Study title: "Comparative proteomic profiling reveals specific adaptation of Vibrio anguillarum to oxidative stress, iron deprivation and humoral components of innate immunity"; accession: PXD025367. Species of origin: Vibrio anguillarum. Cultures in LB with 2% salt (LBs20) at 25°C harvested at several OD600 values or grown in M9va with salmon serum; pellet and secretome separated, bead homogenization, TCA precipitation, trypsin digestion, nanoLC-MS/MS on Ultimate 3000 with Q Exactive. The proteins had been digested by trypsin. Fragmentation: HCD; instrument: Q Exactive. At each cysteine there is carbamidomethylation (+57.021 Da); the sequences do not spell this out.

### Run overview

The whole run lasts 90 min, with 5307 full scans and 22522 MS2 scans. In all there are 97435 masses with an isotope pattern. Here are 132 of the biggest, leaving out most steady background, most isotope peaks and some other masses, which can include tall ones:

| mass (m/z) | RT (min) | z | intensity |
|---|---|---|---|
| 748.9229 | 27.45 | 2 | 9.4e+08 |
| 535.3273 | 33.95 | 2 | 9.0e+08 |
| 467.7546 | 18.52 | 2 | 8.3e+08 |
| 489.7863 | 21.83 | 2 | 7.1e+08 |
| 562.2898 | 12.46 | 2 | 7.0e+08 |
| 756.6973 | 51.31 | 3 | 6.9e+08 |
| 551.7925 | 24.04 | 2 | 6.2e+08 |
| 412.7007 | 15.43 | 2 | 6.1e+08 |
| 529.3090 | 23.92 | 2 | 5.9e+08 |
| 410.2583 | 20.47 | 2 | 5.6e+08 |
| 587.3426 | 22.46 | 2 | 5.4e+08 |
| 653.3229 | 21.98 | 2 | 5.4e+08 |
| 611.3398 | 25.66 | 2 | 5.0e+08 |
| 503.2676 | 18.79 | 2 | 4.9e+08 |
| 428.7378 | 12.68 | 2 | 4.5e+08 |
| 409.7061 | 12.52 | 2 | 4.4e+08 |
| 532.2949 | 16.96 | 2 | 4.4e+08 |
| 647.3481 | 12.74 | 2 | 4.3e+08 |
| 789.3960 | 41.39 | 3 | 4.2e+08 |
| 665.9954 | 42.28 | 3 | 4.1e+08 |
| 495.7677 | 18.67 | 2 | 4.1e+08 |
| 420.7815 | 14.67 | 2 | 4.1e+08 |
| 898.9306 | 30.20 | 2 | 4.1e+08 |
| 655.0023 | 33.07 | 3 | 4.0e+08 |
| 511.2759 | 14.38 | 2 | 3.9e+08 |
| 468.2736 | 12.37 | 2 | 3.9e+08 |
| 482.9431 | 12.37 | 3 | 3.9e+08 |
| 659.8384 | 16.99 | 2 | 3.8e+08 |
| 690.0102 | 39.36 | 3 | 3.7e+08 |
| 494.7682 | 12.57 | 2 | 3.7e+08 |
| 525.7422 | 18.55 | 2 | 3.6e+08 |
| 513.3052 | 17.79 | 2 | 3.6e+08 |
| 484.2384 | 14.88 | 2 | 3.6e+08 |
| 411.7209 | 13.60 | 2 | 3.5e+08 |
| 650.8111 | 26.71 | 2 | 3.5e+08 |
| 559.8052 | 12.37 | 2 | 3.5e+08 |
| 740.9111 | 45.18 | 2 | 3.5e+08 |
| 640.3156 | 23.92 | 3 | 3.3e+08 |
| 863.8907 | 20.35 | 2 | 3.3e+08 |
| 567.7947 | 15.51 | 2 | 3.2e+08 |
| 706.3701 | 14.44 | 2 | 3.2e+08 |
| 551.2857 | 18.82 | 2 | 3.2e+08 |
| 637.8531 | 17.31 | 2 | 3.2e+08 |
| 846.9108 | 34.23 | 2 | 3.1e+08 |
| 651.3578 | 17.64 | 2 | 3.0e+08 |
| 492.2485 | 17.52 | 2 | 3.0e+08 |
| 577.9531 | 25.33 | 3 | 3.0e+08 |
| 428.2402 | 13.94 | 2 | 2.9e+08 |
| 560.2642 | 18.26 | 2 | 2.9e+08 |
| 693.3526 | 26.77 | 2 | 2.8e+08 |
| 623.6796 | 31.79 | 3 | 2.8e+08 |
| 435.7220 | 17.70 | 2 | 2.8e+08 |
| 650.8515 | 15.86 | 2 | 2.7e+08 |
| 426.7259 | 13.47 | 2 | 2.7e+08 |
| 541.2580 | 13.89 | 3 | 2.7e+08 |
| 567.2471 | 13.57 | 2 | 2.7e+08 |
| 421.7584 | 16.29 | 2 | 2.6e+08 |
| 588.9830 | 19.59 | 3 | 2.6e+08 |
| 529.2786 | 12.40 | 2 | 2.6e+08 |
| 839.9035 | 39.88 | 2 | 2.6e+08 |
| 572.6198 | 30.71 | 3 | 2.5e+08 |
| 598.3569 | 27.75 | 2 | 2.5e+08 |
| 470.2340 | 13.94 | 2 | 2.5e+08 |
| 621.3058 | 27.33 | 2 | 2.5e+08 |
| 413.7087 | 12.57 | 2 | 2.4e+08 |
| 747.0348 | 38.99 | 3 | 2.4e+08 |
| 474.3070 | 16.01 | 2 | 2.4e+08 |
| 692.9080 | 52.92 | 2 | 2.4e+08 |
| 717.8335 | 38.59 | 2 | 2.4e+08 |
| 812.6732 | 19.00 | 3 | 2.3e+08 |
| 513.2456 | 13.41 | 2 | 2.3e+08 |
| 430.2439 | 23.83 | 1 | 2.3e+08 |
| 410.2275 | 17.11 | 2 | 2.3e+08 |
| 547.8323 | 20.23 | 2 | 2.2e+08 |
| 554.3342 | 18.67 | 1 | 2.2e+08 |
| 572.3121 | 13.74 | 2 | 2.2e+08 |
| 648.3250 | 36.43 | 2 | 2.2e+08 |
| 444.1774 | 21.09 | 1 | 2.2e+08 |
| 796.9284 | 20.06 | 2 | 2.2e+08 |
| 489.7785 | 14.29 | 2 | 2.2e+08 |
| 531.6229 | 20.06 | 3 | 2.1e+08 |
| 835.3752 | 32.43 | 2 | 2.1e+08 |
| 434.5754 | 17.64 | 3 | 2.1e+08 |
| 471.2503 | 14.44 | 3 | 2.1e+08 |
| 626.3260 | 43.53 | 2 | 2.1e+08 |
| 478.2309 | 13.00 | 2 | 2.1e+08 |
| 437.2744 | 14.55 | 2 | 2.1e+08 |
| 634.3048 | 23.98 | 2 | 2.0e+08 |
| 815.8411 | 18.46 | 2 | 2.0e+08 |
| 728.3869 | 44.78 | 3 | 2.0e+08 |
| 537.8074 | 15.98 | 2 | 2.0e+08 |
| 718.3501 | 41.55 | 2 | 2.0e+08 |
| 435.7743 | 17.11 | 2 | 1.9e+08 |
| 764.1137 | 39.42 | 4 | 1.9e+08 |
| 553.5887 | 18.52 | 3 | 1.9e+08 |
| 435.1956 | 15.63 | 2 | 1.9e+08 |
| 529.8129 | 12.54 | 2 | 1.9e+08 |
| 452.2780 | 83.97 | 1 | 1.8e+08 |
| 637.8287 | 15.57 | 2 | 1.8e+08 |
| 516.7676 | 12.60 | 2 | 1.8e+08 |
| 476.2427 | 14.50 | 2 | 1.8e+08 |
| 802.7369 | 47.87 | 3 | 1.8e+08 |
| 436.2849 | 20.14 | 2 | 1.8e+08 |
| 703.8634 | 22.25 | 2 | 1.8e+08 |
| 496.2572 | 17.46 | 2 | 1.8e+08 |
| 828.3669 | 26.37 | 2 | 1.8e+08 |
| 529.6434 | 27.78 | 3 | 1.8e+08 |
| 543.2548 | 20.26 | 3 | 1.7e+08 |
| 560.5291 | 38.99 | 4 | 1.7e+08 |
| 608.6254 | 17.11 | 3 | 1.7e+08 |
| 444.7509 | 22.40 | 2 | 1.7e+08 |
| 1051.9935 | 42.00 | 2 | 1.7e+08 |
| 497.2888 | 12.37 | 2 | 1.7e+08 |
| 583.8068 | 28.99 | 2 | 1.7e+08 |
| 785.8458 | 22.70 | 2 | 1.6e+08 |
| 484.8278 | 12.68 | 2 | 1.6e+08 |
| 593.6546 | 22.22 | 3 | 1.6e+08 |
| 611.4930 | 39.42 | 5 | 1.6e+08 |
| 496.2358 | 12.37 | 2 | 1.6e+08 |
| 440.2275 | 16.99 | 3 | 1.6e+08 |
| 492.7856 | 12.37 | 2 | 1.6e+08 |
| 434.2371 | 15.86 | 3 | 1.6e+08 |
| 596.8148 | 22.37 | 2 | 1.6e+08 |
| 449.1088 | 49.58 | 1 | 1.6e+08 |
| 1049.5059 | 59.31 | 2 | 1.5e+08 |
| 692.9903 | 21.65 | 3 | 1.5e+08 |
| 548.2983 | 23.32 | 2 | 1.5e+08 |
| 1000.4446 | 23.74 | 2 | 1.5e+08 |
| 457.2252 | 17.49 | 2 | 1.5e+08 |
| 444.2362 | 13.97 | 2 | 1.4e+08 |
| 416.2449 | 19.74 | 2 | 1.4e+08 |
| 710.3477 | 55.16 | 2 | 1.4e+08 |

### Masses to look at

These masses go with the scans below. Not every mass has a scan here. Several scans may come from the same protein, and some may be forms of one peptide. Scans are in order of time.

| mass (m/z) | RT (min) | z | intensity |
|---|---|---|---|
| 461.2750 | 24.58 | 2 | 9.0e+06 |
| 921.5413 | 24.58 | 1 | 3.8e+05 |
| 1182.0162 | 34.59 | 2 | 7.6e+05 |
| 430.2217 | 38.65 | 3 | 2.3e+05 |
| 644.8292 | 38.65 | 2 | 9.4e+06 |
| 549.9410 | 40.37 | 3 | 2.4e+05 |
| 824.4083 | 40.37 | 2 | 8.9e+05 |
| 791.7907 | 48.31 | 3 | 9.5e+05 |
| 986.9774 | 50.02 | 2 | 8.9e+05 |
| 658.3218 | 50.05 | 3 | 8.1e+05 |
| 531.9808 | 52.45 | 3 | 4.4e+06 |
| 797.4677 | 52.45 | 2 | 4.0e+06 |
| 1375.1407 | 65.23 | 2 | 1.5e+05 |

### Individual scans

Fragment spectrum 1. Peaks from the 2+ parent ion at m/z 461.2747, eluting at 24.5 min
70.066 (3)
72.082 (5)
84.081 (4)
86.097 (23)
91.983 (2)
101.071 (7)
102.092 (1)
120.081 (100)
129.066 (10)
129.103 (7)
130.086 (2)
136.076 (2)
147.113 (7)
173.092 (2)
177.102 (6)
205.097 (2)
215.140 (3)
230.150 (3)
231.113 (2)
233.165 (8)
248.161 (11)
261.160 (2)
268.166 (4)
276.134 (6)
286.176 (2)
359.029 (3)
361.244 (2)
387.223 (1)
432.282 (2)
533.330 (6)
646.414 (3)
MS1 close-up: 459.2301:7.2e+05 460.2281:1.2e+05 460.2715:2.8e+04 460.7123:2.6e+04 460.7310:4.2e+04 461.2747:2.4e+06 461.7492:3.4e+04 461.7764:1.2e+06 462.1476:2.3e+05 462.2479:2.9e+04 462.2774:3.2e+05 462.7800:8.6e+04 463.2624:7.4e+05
Peptide: AGFLTAITK 99%
Protein: Aconitate hydratase B (acnB, A0A191W1M5)
Assigned peaks: 147.113 = y1, 248.161 = y2, 361.244 = y3, 432.282 = y4, 533.330 = y5, 646.414 = y6, 129.066 = b2, 276.134 = b3, 129.103 = y1-H2O, 130.086 = y1-NH3, 230.150 = y2-H2O, 101.071 = a2, 173.092 = internal TA, 177.102 = internal GF-CO, 205.097 = internal GF, 215.140 = internal LT, 233.165 = internal FL-CO, 261.160 = internal FL, 268.166 = internal LTA-H2O, 286.176 = internal LTA, 387.223 = internal TAIT, 84.081 = imm K-NH3, 86.097 = imm L/I, 120.081 = imm F

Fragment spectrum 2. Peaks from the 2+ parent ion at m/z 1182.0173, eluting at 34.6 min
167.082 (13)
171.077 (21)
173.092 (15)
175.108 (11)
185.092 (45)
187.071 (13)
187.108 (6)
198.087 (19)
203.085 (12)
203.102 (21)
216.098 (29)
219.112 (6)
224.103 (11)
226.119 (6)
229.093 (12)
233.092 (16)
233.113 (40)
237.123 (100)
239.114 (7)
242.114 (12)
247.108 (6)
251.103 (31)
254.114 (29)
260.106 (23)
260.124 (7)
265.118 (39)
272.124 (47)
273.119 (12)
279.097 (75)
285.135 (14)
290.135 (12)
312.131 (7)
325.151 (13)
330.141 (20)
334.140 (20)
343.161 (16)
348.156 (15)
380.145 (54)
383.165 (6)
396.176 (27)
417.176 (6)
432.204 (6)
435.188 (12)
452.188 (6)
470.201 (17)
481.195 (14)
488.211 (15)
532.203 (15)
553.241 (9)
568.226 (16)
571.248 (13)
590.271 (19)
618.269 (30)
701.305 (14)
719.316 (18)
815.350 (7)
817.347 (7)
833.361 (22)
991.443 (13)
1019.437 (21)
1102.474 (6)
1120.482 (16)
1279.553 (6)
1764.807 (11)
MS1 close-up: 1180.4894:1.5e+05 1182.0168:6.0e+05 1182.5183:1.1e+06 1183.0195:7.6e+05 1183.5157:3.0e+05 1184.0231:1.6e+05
Peptide: GEFFHTNWTGTGGNTASTTYDV 90%
Protein: 6-phosphogluconate dehydrogenase, decarboxylating (gnd, A0AAW4ALD8)
Assigned peaks: 233.113 = y2, 396.176 = y3, 187.071 = b2, 334.140 = b3, 618.269 = b5, 719.316 = b6, 833.361 = b7, 1019.437 = b8, 1120.482 = b9, 701.305 = b6-H2O, 815.350 = b7-H2O, 1102.474 = b9-H2O, 590.271 = a5, 991.443 = a8

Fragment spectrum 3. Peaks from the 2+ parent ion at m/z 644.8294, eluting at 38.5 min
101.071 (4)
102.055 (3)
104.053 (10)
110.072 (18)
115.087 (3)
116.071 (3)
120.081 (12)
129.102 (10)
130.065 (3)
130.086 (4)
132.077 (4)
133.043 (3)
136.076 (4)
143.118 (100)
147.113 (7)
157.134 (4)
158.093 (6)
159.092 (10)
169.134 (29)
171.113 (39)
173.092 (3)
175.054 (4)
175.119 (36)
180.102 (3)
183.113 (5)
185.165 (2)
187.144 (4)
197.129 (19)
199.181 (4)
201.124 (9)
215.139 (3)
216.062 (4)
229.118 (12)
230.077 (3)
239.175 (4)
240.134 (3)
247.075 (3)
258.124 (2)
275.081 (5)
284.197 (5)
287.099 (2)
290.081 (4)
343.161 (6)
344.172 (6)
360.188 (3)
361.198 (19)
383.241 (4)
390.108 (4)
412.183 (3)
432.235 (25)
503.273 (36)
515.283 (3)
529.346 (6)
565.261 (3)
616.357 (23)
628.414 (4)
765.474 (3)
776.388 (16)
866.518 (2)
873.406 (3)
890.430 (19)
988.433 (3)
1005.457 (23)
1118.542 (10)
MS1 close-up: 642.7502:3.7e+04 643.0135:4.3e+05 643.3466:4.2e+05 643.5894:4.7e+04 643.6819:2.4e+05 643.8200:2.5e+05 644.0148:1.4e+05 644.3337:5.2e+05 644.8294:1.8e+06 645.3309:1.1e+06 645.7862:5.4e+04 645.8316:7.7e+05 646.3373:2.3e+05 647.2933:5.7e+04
Peptide: GILDNCLAAWR 99%
Protein: 6-phosphogluconate dehydrogenase, decarboxylating (gnd, A0AAW4ALD8)
Assigned peaks: 175.119 = y1, 361.198 = y2, 432.235 = y3, 503.273 = y4, 616.357 = y5, 776.388 = y6, 890.430 = y7, 1005.457 = y8, 1118.542 = y9, 171.113 = b2, 284.197 = b3, 158.093 = y1-NH3, 344.172 = y2-NH3, 873.406 = y7-NH3, 988.433 = y8-NH3, 143.118 = a2, 201.124 = internal LD-CO, 229.118 = internal LD, 230.077 = internal DN, 258.124 = internal AW, 275.081 = internal NC, 343.161 = internal LDN, 390.108 = internal DNC, 133.043 = imm C(cam), 159.092 = imm W

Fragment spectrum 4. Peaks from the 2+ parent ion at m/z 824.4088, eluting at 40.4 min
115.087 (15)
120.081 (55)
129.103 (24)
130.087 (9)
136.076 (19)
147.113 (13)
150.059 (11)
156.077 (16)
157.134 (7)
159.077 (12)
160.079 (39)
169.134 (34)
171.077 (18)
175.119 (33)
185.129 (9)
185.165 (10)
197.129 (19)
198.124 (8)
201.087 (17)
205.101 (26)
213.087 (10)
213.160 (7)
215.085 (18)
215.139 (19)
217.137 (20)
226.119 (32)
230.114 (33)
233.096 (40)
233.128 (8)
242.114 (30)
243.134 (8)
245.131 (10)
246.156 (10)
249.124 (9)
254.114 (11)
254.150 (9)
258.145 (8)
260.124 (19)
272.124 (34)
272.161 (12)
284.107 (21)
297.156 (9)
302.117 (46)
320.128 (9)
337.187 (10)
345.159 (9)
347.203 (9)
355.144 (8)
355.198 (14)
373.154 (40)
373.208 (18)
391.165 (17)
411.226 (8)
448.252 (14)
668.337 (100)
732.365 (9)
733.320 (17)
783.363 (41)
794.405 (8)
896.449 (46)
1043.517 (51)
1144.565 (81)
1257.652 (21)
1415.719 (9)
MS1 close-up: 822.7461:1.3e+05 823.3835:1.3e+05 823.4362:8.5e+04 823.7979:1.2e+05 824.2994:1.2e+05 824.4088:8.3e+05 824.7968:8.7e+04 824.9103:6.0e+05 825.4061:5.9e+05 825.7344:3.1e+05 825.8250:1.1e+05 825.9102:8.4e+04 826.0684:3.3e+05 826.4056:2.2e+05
Peptide: MTSALTFLDGYTTAR 99%
Protein: 6-phosphogluconate dehydrogenase, decarboxylating (gnd, A0AAW4ALD8)
Assigned peaks: 175.119 = y1, 246.156 = y2, 347.203 = y3, 448.252 = y4, 668.337 = y6, 783.363 = y7, 896.449 = y8, 1043.517 = y9, 1144.565 = y10, 1257.652 = y11, 1415.719 = y13, 233.096 = b2, 320.128 = b3, 391.165 = b4, 215.085 = b2-H2O, 302.117 = b3-H2O, 373.154 = b4-H2O, 205.101 = a2, 157.134 = internal AL-CO, 159.077 = internal SA, 185.129 = internal AL, 197.129 = internal LT-H2O, 215.139 = internal LT, 242.114 = internal TSA-H2O, 249.124 = internal TF, 254.150 = internal SAL-H2O, 260.124 = internal TSA, 272.161 = internal SAL, 373.208 = internal TSAL, 120.081 = imm F, 136.076 = imm Y

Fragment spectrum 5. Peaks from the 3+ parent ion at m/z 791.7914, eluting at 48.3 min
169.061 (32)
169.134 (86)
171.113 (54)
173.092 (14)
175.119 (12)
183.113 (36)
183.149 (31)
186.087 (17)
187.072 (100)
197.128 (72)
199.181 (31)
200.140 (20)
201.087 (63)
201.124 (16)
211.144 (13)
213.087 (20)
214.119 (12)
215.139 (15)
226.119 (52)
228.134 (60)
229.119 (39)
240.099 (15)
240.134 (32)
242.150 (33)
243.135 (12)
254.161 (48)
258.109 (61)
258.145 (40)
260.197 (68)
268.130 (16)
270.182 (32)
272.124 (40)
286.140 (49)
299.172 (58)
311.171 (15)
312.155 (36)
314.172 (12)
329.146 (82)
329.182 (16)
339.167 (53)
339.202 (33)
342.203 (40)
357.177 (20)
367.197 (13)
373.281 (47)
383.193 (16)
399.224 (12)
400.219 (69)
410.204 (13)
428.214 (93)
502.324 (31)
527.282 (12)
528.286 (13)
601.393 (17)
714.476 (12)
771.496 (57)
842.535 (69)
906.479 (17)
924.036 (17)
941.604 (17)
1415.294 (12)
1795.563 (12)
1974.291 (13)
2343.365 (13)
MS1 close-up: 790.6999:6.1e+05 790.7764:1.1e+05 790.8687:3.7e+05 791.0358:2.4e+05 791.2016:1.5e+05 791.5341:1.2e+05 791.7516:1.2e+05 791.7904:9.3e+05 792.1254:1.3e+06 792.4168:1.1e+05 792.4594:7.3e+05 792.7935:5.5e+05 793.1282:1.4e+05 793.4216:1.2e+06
Peptide: AAEGVVPRPLNAEQVAGLVELLK 98%
Protein: Aconitate hydratase B (acnB, A0A191W1M5)
Assigned peaks: 260.197 = y2, 373.281 = y3, 502.324 = y4, 601.393 = y5, 714.476 = y6, 771.496 = y7, 842.535 = y8, 941.604 = y9, 924.036 = y17²⁺, 272.124 = b3, 329.146 = b4, 428.214 = b5, 527.282 = b6, 410.204 = b5-H2O, 400.219 = a5, 228.134 = internal VAG, 240.099 = internal AEG-H2O, 242.150 = internal AGL, 258.109 = internal AEG, 268.130 = internal EGV-H2O, 270.182 = internal GLV, 286.140 = internal EGV, 299.172 = internal LNA, 339.167 = internal EQV-H2O, 342.203 = internal LVE, 357.177 = internal EQV, 399.224 = internal GLVE

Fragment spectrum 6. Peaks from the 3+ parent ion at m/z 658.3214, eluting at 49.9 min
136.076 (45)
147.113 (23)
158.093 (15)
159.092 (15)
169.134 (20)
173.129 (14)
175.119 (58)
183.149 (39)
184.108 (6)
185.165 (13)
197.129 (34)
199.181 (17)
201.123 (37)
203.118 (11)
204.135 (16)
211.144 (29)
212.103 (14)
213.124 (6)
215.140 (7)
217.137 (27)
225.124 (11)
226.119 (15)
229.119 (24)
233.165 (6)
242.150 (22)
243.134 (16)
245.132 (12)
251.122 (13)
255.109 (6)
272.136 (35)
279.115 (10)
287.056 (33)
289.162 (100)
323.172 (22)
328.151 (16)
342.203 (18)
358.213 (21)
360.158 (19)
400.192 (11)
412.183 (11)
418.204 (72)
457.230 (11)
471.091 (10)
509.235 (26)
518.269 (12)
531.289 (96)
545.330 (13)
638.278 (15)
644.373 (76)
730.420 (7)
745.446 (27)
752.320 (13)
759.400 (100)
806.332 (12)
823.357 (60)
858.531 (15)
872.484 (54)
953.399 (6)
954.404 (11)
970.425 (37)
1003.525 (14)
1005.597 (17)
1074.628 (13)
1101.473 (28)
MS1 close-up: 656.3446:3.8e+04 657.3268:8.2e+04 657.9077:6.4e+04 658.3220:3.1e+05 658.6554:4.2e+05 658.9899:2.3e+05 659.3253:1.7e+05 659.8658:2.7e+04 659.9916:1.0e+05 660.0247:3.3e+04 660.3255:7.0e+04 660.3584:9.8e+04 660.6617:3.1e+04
Peptide: NPPQGEEAFMLDLLENR 99%
Protein: Aconitate hydratase B (acnB, A0A191W1M5)
Assigned peaks: 175.119 = y1, 289.162 = y2, 418.204 = y3, 531.289 = y4, 644.373 = y5, 759.400 = y6, 872.484 = y7, 1003.525 = y8, 212.103 = b2, 752.320 = b7, 823.357 = b8, 970.425 = b9, 1101.473 = b10, 158.093 = y1-NH3, 272.136 = y2-NH3, 400.192 = y3-H2O, 806.332 = b8-NH3, 953.399 = b9-NH3, 184.108 = a2, 201.123 = internal LD-CO, 215.140 = internal LE-CO, 217.137 = internal ML-CO, 225.124 = internal LE-H2O, 226.119 = internal PQ, 229.119 = internal LD, 243.134 = internal LE, 245.132 = internal ML, 251.122 = internal FM-CO, 279.115 = internal FM, 323.172 = internal PPQ, 342.203 = internal LDL, 360.158 = internal MLD, 412.183 = internal PQGE, 509.235 = internal PPQGE, 638.278 = internal PPQGEE

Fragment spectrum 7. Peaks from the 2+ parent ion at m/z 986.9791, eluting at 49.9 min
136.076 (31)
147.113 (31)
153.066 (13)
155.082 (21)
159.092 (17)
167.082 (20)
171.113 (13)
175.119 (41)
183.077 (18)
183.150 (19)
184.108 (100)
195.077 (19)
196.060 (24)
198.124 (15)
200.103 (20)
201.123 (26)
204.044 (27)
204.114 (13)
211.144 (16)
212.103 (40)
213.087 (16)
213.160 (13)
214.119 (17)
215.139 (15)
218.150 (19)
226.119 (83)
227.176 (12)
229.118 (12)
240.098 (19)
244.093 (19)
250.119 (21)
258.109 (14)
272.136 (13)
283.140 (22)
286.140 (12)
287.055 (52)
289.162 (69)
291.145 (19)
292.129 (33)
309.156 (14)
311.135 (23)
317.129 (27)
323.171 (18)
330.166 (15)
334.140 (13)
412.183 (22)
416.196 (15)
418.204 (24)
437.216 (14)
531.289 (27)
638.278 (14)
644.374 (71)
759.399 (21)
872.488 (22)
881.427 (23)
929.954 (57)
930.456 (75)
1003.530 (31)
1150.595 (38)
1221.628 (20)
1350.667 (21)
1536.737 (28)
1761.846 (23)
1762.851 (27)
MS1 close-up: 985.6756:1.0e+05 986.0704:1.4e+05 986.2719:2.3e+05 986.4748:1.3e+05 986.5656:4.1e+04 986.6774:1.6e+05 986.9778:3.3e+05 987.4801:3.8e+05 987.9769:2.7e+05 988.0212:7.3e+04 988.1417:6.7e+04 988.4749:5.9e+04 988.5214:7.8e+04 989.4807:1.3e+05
Same neutral mass as scan 6, in a different charge state and at about the same time. The peaks in common include that scan's y1, y2, y3, y4, y5, y6, y7 and y8.
Peptide: NPPQGEEAFMLDLLENR 99%
Protein: Aconitate hydratase B (acnB, A0A191W1M5)
Assigned peaks: 175.119 = y1, 289.162 = y2, 418.204 = y3, 531.289 = y4, 644.374 = y5, 759.399 = y6, 872.488 = y7, 1003.530 = y8, 1150.595 = y9, 1221.628 = y10, 1350.667 = y11, 1536.737 = y13, 1761.846 = y15, 881.427 = y15²⁺, 929.954 = y16²⁺, 212.103 = b2, 309.156 = b3, 437.216 = b4, 272.136 = y2-NH3, 195.077 = b2-NH3, 291.145 = b3-H2O, 292.129 = b3-NH3, 184.108 = a2, 198.124 = internal PQ-CO, 201.123 = internal LD-CO, 226.119 = internal PQ, 227.176 = internal LL, 229.118 = internal LD, 244.093 = internal EN, 283.140 = internal PQG, 323.171 = internal PPQ, 412.183 = internal PQGE, 638.278 = internal PPQGEE, 930.456 = y16²⁺+i, 1762.851 = y15+i

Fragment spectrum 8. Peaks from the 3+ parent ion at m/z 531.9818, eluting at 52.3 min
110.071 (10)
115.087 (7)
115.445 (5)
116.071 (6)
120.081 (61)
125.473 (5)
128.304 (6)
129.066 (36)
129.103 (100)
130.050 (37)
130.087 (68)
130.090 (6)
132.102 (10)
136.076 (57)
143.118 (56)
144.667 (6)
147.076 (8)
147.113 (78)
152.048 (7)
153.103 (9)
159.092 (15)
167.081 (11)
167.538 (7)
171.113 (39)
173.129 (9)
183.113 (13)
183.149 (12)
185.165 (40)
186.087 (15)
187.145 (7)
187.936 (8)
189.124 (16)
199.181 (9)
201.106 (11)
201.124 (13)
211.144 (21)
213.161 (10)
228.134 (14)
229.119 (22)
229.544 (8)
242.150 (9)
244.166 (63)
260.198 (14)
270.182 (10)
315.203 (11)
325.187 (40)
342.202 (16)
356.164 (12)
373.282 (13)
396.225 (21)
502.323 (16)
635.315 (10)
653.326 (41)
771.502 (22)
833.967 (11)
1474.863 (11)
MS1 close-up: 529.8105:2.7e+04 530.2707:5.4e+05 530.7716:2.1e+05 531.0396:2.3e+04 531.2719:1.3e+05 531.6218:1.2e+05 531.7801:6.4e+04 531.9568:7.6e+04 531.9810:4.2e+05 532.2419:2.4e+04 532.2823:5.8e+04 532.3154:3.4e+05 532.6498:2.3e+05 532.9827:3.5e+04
Compared with scan 5, the neutral mass is about 779.43 Da lighter. Shared peaks include scan 5's y2, y3, y4 and y7.
Peptide: PLNAEQVAGLVELLK 99%
Protein: Aconitate hydratase B (acnB, A0A191W1M5)
Assigned peaks: 147.113 = y1, 260.198 = y2, 373.282 = y3, 187.145 = y3²⁺, 502.323 = y4, 771.502 = y7, 211.144 = b2, 325.187 = b3, 396.225 = b4, 653.326 = b6, 129.103 = y1-H2O, 130.087 = y1-NH3, 635.315 = b6-H2O, 183.149 = a2, 228.134 = internal VAG, 242.150 = internal AGL, 270.182 = internal GLV, 342.202 = internal LVE

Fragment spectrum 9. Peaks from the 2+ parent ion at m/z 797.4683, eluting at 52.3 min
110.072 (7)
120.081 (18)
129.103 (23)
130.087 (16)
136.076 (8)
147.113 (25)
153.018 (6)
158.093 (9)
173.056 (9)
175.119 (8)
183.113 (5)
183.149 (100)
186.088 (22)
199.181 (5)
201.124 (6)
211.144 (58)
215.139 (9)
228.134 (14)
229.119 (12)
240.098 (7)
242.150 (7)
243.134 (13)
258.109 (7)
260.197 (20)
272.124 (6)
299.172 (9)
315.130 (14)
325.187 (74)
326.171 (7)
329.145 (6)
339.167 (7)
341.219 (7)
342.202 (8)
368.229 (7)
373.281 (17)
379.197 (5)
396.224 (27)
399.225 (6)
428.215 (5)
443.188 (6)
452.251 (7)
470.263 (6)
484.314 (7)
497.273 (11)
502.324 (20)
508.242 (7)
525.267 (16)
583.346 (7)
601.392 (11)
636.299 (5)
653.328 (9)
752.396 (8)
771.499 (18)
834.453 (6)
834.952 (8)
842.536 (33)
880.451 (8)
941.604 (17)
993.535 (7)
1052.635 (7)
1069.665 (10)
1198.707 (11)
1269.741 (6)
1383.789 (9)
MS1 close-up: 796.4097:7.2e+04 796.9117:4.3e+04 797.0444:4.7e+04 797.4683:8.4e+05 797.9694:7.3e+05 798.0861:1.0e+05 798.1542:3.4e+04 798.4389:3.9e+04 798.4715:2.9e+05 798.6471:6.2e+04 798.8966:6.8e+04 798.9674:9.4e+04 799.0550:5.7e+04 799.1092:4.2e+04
Same neutral mass as scan 8, at another charge and at about the same time. Shared peaks include that scan's b3, b4, b6, y1, y2, y3, y4 and y7.
Peptide: PLNAEQVAGLVELLK 99%
Protein: Aconitate hydratase B (acnB, A0A191W1M5)
Assigned peaks: 147.113 = y1, 260.197 = y2, 373.281 = y3, 502.324 = y4, 601.392 = y5, 771.499 = y7, 842.536 = y8, 941.604 = y9, 1069.665 = y10, 1198.707 = y11, 1269.741 = y12, 1383.789 = y13, 211.144 = b2, 325.187 = b3, 396.224 = b4, 525.267 = b5, 653.328 = b6, 752.396 = b7, 880.451 = b9, 993.535 = b10, 129.103 = y1-H2O, 130.087 = y1-NH3, 484.314 = y4-H2O, 1052.635 = y10-NH3, 379.197 = b4-NH3, 508.242 = b5-NH3, 636.299 = b6-NH3, 183.149 = a2, 368.229 = a4, 497.273 = a5, 158.093 = internal NA-CO, 186.088 = internal NA, 201.124 = internal VE-CO, 215.139 = internal EL-CO, 228.134 = internal LN, 229.119 = internal VE, 240.098 = internal EQ-H2O, 242.150 = internal AGL, 243.134 = internal EL, 258.109 = internal EQ, 299.172 = internal LNA, 315.130 = internal NAE, 329.145 = internal AEQ, 341.219 = internal VAGL, 342.202 = internal LVE, 399.225 = internal GLVE, 428.215 = internal LNAE, 443.188 = internal NAEQ

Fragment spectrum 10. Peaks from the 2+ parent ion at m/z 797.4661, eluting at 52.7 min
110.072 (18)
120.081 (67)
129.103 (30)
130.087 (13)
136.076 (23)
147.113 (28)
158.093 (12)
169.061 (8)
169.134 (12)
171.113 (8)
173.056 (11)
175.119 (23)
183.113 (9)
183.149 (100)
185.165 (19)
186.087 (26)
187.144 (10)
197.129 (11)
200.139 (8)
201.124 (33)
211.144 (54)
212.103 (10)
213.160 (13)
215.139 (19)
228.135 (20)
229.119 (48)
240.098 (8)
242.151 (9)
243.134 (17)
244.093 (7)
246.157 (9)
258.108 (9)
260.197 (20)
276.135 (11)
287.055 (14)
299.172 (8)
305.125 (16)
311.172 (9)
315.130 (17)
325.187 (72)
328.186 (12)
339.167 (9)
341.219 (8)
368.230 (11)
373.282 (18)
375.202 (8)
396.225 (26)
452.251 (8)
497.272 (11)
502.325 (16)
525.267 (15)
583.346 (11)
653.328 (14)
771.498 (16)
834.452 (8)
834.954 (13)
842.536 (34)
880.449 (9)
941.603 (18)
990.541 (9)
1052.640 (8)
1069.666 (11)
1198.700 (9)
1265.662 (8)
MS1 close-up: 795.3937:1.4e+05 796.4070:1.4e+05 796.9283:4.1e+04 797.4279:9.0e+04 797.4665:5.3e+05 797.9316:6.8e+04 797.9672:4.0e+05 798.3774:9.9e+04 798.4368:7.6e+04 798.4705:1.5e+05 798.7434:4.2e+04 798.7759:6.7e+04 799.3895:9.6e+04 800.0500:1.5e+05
The same precursor as scan 9 and at about the same time. Shared peaks include scan 9's y2, y3, y4, y7, y8, y9, y10 and y11.
Peptide: PLNAEQVAGLVELLK 99%
Protein: Aconitate hydratase B (acnB, A0A191W1M5)
Assigned peaks: 147.113 = y1, 260.197 = y2, 373.282 = y3, 502.325 = y4, 771.498 = y7, 842.536 = y8, 941.603 = y9, 1069.666 = y10, 1198.700 = y11, 211.144 = b2, 325.187 = b3, 396.225 = b4, 525.267 = b5, 653.328 = b6, 880.449 = b9, 129.103 = y1-H2O, 130.087 = y1-NH3, 1052.640 = y10-NH3, 183.149 = a2, 368.230 = a4, 497.272 = a5, 158.093 = internal NA-CO, 171.113 = internal VA, 185.165 = internal LV-CO, 186.087 = internal NA, 200.139 = internal LN-CO, 201.124 = internal VE-CO, 213.160 = internal LV, 215.139 = internal EL-CO, 228.135 = internal LN, 229.119 = internal VE, 240.098 = internal EQ-H2O, 242.151 = internal AGL, 243.134 = internal EL, 258.108 = internal EQ, 299.172 = internal LNA, 315.130 = internal NAE, 341.219 = internal VAGL

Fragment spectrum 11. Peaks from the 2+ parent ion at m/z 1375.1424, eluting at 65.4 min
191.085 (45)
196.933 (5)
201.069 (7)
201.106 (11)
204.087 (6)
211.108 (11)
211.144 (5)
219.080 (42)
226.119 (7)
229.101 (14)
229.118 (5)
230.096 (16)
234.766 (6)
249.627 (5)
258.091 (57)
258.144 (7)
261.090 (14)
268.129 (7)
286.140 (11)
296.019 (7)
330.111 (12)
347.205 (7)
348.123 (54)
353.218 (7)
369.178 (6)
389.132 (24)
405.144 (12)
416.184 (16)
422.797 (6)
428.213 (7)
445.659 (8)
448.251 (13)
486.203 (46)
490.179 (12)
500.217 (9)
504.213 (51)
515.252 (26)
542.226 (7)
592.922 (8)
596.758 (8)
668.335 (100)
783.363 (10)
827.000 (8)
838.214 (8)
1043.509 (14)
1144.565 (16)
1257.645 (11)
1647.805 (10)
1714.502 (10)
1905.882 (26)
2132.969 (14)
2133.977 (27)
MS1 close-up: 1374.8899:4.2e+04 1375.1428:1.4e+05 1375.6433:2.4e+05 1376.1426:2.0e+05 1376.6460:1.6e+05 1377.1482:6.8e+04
Relative to scan 4, the neutral mass is about 1101.47 Da heavier. The peaks in common include scan 4's y3, y4, y6, y7, y9, y10 and y11.
Peptide: SMEVGIPMPCMTSALTFLDGYTTAR 98%
Protein: 6-phosphogluconate dehydrogenase, decarboxylating (gnd, A0AAW4ALD8)
Assigned peaks: 347.205 = y3, 448.251 = y4, 668.335 = y6, 783.363 = y7, 1043.509 = y9, 1144.565 = y10, 1257.645 = y11, 1647.805 = y15, 2132.969 = y19, 219.080 = b2, 348.123 = b3, 504.213 = b5, 201.069 = b2-H2O, 330.111 = b3-H2O, 486.203 = b5-H2O, 191.085 = a2, 201.106 = internal PM-CO, 211.108 = internal EV-H2O, 211.144 = internal IP, 229.101 = internal PM, 229.118 = internal EV, 230.096 = internal PC-CO, 258.091 = internal PC, 261.090 = internal ME, 268.129 = internal EVG-H2O, 286.140 = internal EVG, 389.132 = internal MPC, 490.179 = internal PCMT, 2133.977 = y19+i

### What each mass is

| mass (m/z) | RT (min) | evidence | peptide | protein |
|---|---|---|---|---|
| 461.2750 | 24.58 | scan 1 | AGFLTAITK | acnB |
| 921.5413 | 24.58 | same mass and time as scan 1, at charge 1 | AGFLTAITK | acnB |
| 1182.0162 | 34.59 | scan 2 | GEFFHTNWTGTGGNTASTTYDV | gnd |
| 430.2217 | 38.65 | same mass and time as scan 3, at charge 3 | GILDNCLAAWR | gnd |
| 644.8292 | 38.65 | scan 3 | GILDNCLAAWR | gnd |
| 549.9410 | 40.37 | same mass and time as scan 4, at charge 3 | MTSALTFLDGYTTAR | gnd |
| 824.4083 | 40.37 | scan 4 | MTSALTFLDGYTTAR | gnd |
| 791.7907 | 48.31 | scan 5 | AAEGVVPRPLNAEQVAGLVELLK | acnB |
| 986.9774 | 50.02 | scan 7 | NPPQGEEAFMLDLLENR | acnB |
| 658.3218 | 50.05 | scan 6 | NPPQGEEAFMLDLLENR | acnB |
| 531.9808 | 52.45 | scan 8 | PLNAEQVAGLVELLK | acnB |
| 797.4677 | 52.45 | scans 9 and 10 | PLNAEQVAGLVELLK | acnB |
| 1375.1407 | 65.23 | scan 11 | SMEVGIPMPCMTSALTFLDGYTTAR | gnd |

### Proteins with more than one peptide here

- Scans 1, 5, 6, 7, 8, 9 and 10: 4 peptides of Aconitate hydratase B (acnB, A0A191W1M5). These scans cover residues 13-52 and 65-73 of its 865 residues.
- Scans 2, 3, 4 and 11: 4 peptides of 6-phosphogluconate dehydrogenase, decarboxylating (gnd, A0AAW4ALD8). These scans cover residues 395-405, 411-435 and 461-482 of its 482 residues.